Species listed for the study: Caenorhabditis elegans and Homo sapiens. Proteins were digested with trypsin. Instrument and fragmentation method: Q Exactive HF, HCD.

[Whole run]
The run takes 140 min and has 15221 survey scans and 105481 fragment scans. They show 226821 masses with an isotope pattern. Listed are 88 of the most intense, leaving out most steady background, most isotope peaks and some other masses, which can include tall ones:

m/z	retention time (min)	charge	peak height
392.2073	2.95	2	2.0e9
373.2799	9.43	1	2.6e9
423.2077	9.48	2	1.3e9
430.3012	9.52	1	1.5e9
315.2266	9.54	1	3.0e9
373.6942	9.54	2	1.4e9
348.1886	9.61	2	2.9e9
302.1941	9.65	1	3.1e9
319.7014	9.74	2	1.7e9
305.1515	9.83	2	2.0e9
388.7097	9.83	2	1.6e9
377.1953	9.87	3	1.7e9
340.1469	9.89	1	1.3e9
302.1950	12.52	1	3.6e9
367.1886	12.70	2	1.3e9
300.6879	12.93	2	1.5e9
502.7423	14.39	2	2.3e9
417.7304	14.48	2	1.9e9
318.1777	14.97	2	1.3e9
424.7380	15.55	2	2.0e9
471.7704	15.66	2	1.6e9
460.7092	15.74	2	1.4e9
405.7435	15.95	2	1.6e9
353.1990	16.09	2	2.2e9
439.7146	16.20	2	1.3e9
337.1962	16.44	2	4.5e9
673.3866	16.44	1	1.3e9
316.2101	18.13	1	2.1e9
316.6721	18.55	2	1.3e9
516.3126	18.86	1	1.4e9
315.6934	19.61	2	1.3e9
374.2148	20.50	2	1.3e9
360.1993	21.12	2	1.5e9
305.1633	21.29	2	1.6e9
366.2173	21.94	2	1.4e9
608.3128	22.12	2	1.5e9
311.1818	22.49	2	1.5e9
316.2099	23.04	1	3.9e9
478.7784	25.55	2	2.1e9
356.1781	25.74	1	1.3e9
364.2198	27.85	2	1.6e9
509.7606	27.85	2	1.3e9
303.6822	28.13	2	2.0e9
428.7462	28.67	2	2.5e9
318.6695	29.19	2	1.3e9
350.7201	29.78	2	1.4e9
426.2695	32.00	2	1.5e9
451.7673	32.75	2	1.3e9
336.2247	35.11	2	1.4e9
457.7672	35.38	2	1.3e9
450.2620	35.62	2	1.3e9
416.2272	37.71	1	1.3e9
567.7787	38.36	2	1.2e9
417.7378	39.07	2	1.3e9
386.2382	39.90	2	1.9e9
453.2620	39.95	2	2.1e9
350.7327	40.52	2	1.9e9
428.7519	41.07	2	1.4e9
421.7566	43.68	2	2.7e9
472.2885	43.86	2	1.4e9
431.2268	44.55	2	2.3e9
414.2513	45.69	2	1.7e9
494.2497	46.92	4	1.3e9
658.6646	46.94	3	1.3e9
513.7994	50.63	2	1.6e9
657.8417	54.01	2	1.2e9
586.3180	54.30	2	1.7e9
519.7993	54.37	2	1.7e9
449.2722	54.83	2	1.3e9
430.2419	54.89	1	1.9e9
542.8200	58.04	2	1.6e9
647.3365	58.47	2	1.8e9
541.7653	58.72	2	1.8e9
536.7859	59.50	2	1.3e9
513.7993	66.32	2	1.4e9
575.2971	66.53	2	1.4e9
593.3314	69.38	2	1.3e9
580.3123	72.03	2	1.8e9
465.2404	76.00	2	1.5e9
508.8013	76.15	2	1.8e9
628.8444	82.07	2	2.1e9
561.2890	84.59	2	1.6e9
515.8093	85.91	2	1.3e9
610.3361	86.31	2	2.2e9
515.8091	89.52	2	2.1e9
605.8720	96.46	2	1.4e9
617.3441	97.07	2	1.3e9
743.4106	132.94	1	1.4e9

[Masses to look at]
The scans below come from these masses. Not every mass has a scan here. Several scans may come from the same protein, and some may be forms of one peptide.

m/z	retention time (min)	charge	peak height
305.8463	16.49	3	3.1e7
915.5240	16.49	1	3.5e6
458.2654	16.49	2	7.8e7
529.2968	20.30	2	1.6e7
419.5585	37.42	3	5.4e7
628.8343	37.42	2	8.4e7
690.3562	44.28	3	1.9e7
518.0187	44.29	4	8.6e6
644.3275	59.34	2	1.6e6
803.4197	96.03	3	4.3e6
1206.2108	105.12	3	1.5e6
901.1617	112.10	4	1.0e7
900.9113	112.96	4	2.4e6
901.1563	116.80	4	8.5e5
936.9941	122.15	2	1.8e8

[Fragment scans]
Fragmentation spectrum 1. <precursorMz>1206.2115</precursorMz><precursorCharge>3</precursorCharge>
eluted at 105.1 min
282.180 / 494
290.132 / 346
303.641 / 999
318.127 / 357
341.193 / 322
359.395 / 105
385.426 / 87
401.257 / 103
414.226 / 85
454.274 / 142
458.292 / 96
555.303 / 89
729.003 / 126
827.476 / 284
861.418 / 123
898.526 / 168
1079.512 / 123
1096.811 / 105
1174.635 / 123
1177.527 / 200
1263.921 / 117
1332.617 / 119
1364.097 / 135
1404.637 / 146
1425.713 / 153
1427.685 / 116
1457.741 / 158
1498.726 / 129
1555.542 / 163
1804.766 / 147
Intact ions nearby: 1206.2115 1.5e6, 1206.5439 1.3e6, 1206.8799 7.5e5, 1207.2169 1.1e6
Peak identities: y3 341.193, y4 454.274, y7 827.476, y8 898.526, y12 1425.713, y24^2 1364.097, b2 318.127, b14-CH4SO 1404.637, a2 290.132, int(PLA) 282.180
Peptide: MWPLAFGSGM[Oxidation]GLGM[Oxidation]AYSNC[Carbamidomethyl]QHDFQAPYLLHGK
Est. probability: 60%

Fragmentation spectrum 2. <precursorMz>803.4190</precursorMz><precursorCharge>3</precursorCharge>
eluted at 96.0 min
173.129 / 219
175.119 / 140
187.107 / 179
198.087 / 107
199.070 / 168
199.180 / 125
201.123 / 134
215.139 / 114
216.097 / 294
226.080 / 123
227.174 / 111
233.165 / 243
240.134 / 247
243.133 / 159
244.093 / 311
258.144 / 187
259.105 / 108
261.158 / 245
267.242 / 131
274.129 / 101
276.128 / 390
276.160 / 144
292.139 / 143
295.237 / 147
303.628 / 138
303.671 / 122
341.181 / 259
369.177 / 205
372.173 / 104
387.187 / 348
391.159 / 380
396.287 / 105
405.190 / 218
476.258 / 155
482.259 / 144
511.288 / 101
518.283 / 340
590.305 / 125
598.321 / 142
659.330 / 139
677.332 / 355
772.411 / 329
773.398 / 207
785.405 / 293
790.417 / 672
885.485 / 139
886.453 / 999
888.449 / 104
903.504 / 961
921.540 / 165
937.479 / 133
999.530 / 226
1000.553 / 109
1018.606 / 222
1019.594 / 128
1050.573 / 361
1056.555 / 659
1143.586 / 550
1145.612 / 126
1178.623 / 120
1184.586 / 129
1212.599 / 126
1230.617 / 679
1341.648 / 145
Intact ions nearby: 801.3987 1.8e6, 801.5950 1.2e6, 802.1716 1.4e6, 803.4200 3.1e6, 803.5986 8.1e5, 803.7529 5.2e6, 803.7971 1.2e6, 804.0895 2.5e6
Peak identities: y2 276.160, y3 405.190, y4 518.283, y7 785.405, y8 886.453, y9 999.530, y10 1056.555, y11 1143.586, y12 1230.617, b3 292.139, b5 476.258, b6 590.305, b7 677.332, b8 790.417, b9 903.504, b10 1050.573, b11 1178.623, y2-H2O 258.144, y3-H2O 387.187, y12-H2O 1212.599, y13-NH3 1341.648, b3-H2O 274.129, b7-H2O 659.330, b8-H2O 772.411, b8-NH3 773.398, b9-H2O 885.485, b19-NH3^2 937.479, int(SI-CO) 173.129, int(QS-H2O) 198.087, int(TN[Ammonia-loss]) 199.070, int(IL-CO) 199.180, int(SI) 201.123, int(LT) 215.139, int(QS) 216.097, int(IL) 227.174, int(LF-CO) 233.165, int(IE) 243.133, int(LF) 261.158, int(GLTN[Ammonia-loss]) 369.177, int(IEE) 372.173
Peptide: GPHLANSILFQSSGLTN[Ammonia-loss]GIIEEK
Est. probability: 70%

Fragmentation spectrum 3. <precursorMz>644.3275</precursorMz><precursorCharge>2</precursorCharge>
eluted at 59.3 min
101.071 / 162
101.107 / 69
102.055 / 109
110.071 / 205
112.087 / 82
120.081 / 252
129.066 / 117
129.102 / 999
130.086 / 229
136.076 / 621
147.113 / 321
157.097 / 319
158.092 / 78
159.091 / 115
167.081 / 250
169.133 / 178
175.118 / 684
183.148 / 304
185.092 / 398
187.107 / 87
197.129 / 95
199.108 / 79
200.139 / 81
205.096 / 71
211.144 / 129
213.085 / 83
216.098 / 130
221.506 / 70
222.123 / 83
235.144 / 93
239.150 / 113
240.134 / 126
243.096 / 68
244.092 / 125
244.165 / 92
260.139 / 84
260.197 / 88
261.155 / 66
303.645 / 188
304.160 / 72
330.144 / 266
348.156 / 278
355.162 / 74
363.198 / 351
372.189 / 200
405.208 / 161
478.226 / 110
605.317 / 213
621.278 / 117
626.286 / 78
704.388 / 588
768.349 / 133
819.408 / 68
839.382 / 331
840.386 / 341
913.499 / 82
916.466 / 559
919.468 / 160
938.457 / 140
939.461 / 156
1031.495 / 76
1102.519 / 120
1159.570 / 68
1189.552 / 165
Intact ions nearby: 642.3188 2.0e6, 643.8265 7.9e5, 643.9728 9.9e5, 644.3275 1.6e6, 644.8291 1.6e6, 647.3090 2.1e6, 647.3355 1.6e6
Peak identities: y1 175.118, y4 605.317, y5 704.388, y6 819.408, y7 916.466, y8 1031.495, y9 1159.570, b3 372.189, y1-NH3 158.092, b2-H2O 239.150, b2-NH3 240.134, b3-NH3 355.162, a1 101.107, imm. Q 101.071, imm. R-NH3 112.087, imm. F 120.081, imm. W 159.091
Peptide: KQDPDVPFWR
Est. probability: 99%

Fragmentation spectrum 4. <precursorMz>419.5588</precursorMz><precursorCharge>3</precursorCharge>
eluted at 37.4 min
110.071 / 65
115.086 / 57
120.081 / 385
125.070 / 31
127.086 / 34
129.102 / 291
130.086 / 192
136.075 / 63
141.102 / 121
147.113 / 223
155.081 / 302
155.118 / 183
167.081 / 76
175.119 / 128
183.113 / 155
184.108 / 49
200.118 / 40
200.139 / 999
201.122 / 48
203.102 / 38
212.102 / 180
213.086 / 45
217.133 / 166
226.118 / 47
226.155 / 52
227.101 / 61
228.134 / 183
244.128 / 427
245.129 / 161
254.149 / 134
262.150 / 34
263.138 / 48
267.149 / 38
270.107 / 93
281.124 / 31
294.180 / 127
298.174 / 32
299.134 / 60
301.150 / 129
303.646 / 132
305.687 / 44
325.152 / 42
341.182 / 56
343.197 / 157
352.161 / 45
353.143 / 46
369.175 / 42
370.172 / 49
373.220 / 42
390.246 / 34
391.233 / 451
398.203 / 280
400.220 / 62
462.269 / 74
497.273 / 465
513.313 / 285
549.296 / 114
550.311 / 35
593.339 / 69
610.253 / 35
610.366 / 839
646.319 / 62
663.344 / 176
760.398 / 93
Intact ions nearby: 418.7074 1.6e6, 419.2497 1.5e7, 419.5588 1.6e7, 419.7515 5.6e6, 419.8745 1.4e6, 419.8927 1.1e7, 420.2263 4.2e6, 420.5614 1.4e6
Peak identities: y1 147.113, y2 294.180, y3 391.233, y4 462.269, y5 549.296, y6 663.344, y7 760.398, b2 244.128, b3 341.182, b4 398.203, b5 497.273, y1-H2O 129.102, y1-NH3 130.086, y3-H2O 373.220, y6-NH3 646.319, b2-H2O 226.118, b2-NH3 227.101, int(PGV) 254.149, int(DPG) 270.107, int(PNS-H2O) 281.124, int(PNS) 299.134, int(DPGV) 369.175, int(PNSA) 370.172, imm. F 120.081
Peptide: KDPGVPNSAPFK
Est. probability: 99%

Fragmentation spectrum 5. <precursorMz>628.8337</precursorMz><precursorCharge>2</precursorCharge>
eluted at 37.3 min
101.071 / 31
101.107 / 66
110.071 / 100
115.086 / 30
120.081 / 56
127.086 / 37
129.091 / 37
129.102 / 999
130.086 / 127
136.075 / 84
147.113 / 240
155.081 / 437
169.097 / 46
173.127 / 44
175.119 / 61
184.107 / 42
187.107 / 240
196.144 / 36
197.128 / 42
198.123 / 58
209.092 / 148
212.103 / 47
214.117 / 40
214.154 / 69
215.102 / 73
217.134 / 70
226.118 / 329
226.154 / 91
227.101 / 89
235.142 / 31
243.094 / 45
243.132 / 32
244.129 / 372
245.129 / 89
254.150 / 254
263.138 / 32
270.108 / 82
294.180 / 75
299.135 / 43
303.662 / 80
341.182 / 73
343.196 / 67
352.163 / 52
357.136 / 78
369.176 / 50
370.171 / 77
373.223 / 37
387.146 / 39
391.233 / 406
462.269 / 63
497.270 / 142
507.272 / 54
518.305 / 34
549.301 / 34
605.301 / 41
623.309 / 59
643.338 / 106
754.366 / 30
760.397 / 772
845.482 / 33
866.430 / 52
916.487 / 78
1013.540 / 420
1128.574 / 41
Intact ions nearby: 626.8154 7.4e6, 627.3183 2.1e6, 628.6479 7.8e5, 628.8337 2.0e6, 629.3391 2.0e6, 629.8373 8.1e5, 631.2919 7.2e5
The same neutral mass as scan 4, at another charge and at about the same time. Recurring here: that scan's b3, b5, y1, y2, y3, y4, y5 and y7.
Peak identities: y1 147.113, y2 294.180, y3 391.233, y4 462.269, y5 549.301, y7 760.397, y9 916.487, y10 1013.540, y10^2 507.272, y11 1128.574, b2 244.129, b3 341.182, b5 497.270, b9 866.430, y1-H2O 129.102, y1-NH3 130.086, y3-H2O 373.223, b2-H2O 226.118, b2-NH3 227.101, a1 101.107, int(PG-CO) 127.086, int(PG) 155.081, int(AP) 169.097, int(PN-CO) 184.107, int(VP) 197.128, int(PN) 212.103, int(PF-CO) 217.134, int(PF) 245.129, int(PGV) 254.150, int(DPG) 270.108, int(PNS) 299.135, int(DPGV) 369.176, int(PNSA) 370.171, imm. F 120.081
Peptide: KDPGVPNSAPFK
Est. probability: 99%

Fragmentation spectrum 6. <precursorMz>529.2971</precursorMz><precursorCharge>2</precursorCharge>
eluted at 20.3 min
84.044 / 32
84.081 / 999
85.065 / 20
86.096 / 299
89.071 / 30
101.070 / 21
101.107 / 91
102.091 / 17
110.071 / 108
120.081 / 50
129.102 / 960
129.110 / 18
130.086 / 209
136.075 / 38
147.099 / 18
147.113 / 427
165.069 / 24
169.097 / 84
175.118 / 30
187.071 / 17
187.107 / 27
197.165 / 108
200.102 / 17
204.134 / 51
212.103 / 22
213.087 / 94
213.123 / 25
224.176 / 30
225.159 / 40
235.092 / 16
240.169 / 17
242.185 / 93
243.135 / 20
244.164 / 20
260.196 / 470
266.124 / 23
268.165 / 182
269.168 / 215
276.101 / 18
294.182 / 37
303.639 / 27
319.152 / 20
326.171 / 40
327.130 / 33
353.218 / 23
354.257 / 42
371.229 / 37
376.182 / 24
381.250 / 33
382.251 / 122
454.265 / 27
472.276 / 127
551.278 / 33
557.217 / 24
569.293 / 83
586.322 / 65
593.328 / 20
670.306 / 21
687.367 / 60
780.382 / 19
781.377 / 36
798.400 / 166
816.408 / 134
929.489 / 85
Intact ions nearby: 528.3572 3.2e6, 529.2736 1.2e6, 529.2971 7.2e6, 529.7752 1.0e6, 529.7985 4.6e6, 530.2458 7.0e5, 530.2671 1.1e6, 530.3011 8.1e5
Peak identities: y1 147.113, y2 260.196, y6 687.367, y7 816.408, y8 929.489, b2 242.185, b3 371.229, b4 472.276, b5 586.322, b7 798.400, y1-H2O 129.102, y1-NH3 130.086, b2-H2O 224.176, b2-NH3 225.159, b3-H2O 353.218, b4-H2O 454.265, b5-NH3 569.293, b7-H2O 780.382, b7-NH3 781.377, a1 101.107, int(PDI) 326.171, int(NPD) 327.130, imm. E-H2O 84.044, imm. K-NH3 84.081, imm. L/I 86.096
Peptide: KLETNPDIK
Est. probability: 99%

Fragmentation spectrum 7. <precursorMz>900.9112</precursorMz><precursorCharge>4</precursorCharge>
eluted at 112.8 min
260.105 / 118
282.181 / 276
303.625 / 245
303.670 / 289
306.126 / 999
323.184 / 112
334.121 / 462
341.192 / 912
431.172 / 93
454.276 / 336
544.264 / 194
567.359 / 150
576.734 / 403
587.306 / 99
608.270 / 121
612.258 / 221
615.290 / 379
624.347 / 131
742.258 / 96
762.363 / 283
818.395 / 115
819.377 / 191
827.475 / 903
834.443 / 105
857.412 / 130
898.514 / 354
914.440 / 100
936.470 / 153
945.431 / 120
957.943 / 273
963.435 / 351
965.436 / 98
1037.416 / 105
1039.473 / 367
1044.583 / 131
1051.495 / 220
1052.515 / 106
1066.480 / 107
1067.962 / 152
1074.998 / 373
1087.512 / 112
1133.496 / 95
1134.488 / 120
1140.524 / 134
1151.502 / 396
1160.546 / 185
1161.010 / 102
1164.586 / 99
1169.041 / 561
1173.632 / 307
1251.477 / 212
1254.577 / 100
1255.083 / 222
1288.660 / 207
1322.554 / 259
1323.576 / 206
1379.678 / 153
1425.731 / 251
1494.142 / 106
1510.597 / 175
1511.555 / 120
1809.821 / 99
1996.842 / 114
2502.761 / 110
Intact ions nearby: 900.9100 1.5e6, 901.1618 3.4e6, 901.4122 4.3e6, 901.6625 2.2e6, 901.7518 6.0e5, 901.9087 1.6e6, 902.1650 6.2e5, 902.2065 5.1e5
Peak identities: y3 341.192, y4 454.276, y5 567.359, y7 827.475, y8 898.514, y10 1173.632, y11 1288.660, y12 1425.731, y14^2 857.412, y15^2 914.440, y16^2 957.943, y17^2 1039.473, y18^2 1074.998, y19^2 1140.524, y20^2 1169.041, b2 334.121, b3 431.172, b4 544.264, b5 615.290, b6 762.363, b7 819.377, b9 963.435, b11 1151.502, y3-H2O 323.184, y15-H2O 1809.821, y18-NH3^2 1066.480, b9-H2O 945.431, b11-H2O 1133.496, a2 306.126, int(GMA) 260.105, int(PLA) 282.181, int(PYLLH) 624.347
Peptide: M[Oxidation]WPLAFGSGMGLGMAYSNC[Carbamidomethyl]QHDFQAPYLLHGK
Est. probability: 99%

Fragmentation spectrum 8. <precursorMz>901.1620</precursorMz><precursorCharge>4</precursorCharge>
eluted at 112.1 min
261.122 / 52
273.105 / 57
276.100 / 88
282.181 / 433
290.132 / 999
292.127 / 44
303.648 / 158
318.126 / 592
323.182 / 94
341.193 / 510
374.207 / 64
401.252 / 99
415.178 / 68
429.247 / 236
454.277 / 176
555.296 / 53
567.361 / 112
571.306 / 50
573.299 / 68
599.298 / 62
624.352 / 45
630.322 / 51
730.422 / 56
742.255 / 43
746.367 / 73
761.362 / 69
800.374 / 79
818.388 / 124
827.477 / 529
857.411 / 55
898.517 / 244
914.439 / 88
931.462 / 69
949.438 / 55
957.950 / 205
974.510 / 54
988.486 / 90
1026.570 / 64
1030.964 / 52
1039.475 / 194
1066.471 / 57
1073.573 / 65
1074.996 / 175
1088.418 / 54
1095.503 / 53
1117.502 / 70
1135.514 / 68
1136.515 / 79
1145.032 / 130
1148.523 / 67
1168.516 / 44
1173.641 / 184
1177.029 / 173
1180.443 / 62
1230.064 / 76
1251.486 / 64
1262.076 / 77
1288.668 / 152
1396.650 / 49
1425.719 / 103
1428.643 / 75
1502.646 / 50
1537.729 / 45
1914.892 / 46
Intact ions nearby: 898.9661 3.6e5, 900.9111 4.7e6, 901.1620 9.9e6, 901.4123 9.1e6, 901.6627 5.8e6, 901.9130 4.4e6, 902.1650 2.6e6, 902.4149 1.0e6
Peak identities: y3 341.193, y4 454.277, y5 567.361, y6 730.422, y7 827.477, y8 898.517, y9 1026.570, y10 1173.641, y11 1288.668, y12 1425.719, y14^2 857.411, y15^2 914.439, y16 1914.892, y16^2 957.950, y17^2 1039.475, y18^2 1074.996, y19^2 1148.523, y20^2 1177.029, y22^2 1262.076, b2 318.126, b3 415.178, b5 599.298, b6 746.367, b11 1135.514, y3-H2O 323.182, y16-NH3^2 949.438, y17-NH3^2 1030.964, y18-NH3^2 1066.471, y20-CH4SO^2 1145.032, y20-NH3^2 1168.516, b11-H2O 1117.502, a2 290.132, a5 571.306, int(PY) 261.122, int(SGM) 276.100, int(PLA) 282.181, int(FGS) 292.127, int(PYL) 374.207, int(PLAF) 429.247, int(PLAFGS) 573.299, int(PYLLH) 624.352, b11 iso1 1136.515
Peptide: MWPLAFGSGMGLGM[Oxidation]AYSNC[Carbamidomethyl]QHDFQAPYLLHGK as its M+1 isotope
Est. probability: 99%

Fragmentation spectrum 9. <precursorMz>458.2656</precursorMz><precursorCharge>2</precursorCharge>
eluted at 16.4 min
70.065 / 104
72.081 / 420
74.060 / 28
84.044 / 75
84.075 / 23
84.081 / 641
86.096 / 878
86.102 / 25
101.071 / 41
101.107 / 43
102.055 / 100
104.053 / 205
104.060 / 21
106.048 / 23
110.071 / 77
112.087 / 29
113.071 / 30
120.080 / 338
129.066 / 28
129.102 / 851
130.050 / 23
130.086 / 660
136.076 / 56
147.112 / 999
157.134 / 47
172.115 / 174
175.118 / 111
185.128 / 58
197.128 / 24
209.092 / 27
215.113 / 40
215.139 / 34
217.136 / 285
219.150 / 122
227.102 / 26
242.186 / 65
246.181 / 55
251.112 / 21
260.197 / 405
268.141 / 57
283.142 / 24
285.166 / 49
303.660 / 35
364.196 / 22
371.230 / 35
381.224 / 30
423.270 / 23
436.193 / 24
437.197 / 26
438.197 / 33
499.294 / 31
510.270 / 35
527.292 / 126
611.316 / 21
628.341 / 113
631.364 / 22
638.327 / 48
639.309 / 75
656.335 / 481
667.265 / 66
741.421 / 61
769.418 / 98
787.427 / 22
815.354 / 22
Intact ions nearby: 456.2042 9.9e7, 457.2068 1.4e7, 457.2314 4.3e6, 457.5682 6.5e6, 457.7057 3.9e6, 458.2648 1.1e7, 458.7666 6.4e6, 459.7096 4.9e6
Peak identities: y1 147.112, y2 260.197, y5 631.364, b2 285.166, b4 527.292, b5 656.335, b6 769.418, y1-H2O 129.102, y1-NH3 130.086, y2-H2O 242.186, y3-H2O 371.230, b2-NH3 268.141, b3-NH3 381.224, b4-NH3 510.270, b5-H2O 638.327, b5-NH3 639.309, a1 101.071, a4 499.294, a5 628.341, a6 741.421, imm. E-H2O 84.044, imm. K-NH3 84.081, imm. L/I 86.096, imm. K 101.107, imm. E 102.055, imm. R-NH3 112.087
Peptide: QRLEELK
Est. probability: 95%

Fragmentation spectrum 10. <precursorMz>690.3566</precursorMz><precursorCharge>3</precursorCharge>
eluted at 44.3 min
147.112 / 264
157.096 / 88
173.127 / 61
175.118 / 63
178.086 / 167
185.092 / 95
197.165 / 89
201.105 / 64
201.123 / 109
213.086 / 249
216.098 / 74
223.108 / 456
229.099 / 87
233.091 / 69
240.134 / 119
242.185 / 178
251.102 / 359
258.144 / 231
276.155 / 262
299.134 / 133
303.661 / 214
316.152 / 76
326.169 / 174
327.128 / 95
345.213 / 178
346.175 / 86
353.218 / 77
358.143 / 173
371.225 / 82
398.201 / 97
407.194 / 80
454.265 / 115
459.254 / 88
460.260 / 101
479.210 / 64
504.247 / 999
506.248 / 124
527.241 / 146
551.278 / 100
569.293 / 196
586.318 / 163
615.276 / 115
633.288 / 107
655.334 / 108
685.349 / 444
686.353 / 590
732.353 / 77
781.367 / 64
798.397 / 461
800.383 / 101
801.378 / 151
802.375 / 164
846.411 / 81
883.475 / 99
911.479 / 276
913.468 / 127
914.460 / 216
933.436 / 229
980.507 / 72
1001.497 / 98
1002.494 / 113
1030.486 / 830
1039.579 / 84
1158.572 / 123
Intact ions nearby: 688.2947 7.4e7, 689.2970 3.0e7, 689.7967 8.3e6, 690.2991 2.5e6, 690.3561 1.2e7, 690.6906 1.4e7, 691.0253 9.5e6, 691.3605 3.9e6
Relative to scan 6, this peptide measures about 1011.47 Da heavier. The peaks in common include that scan's b2, b3, b5, b7 and y1.
Peak identities: y1 147.112, y2 276.155, y3 407.194, y4 504.247, y5 633.288, y6 732.353, y8 933.436, y9 1030.486, y10 1158.572, b2 242.185, b3 371.225, b5 586.318, b7 798.397, b8 911.479, b9 1039.579, y2-H2O 258.144, y5-H2O 615.276, b3-H2O 353.218, b4-H2O 454.265, b5-NH3 569.293, b7-NH3 781.367, int(PS-CO) 157.096, int(PS) 185.092, int(PM-CO) 201.105, int(PD) 213.086, int(TN) 216.098, int(PM) 229.099, int(PSN) 299.134, int(PDI) 326.169, int(NPD) 327.128, int(EPM) 358.143, int(PSNV) 398.201, int(PSNVE) 527.241
Peptide: KLETNPDIKPSNVEPMEK
Est. probability: 99%

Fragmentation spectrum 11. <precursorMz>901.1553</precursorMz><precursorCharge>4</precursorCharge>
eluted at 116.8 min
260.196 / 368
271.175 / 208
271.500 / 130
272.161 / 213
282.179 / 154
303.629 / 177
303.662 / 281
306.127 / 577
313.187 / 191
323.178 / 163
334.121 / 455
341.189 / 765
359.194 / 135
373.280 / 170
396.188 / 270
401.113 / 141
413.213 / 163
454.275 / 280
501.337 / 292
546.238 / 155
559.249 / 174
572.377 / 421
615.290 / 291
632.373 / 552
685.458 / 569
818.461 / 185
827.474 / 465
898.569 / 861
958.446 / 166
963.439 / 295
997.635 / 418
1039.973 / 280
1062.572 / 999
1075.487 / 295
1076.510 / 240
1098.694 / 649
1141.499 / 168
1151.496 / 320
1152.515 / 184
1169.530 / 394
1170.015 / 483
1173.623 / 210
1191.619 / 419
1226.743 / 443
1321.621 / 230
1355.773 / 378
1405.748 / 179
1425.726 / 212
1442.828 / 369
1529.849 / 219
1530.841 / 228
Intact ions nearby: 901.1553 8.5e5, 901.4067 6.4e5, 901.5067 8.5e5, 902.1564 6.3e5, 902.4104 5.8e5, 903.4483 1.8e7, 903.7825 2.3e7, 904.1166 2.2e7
Against scan 7, this peptide measures about 0.98 Da heavier. The peaks in common include scan 7's b5, b9, b11, y3, y4, y7, y10 and y12. Shifted by that mass, divided by the ion's charge: that scan's y16^2 to 958.446, y17^2 to 1039.973, y18^2 to 1075.487, y20^2 to 1169.530.
Peak identities: y3 341.189, y4 454.275, y7 827.474, y10 1173.623, y12 1425.726, y16^2 958.446, y17^2 1039.973, y18^2 1075.487, y20^2 1169.530, b2 334.121, b5 615.290, b9 963.439, b11 1151.496, b13 1321.621, b31^3 1152.515, a2 306.127, int(PLA) 282.179
Peptide: M[Oxidation]WPLAFGSGMGLGMAYSN[Deamidated]C[Carbamidomethyl]QHDFQAPYLLHGK
Est. probability: 55%
Other contenders: M[Oxidation]WPLAFGSGMGLGMAYSNC[Carbamidomethyl]Q[Deamidated]HDFQAPYLLHGK (confidence 30%)
The peaks do not settle the modification site.

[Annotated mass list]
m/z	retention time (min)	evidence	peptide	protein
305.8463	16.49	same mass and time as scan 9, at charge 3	QRLEELK	GNL3 (or a close relative)
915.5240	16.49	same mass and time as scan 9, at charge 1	QRLEELK	GNL3 (or a close relative)
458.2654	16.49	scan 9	QRLEELK	GNL3 (or a close relative)
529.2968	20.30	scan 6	KLETNPDIK	GNL3
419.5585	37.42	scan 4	KDPGVPNSAPFK	GNL3
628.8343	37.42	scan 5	KDPGVPNSAPFK	GNL3
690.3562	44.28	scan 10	KLETNPDIKPSNVEPMEK	GNL3
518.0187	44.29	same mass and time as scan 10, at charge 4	KLETNPDIKPSNVEPMEK	GNL3
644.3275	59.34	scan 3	KQDPDVPFWR	EDC4
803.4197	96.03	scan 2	GPHLANSILFQSSGLTN[Ammonia-loss]GIIEEK (uncertain)	GNL3, if the peptide is right
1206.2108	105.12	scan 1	MWPLAFGSGM[Oxidation]GLGM[Oxidation]AYSNC[Carbamidomethyl]QHDFQAPYLLHGK (uncertain)	MICOS10, if the peptide is right
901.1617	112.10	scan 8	MWPLAFGSGMGLGM[Oxidation]AYSNC[Carbamidomethyl]QHDFQAPYLLHGK as its M+1 isotope	MICOS10
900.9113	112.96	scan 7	M[Oxidation]WPLAFGSGMGLGMAYSNC[Carbamidomethyl]QHDFQAPYLLHGK	MICOS10
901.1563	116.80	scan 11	M[Oxidation]WPLAFGSGMGLGMAYSN[Deamidated]C[Carbamidomethyl]QHDFQAPYLLHGK (site uncertain)	MICOS10
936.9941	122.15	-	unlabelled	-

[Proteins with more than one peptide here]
- Scans 4, 5, 6, 9 and 10: 4 peptides of Guanine nucleotide-binding protein-like 3 (GNL3, Q9BVP2, Homo sapiens). These scans cover residues 46-57, 69-75 and 91-108 of its 549 residues. 1 of the peptides could also come from a close relative. Scan 2 may belong here too.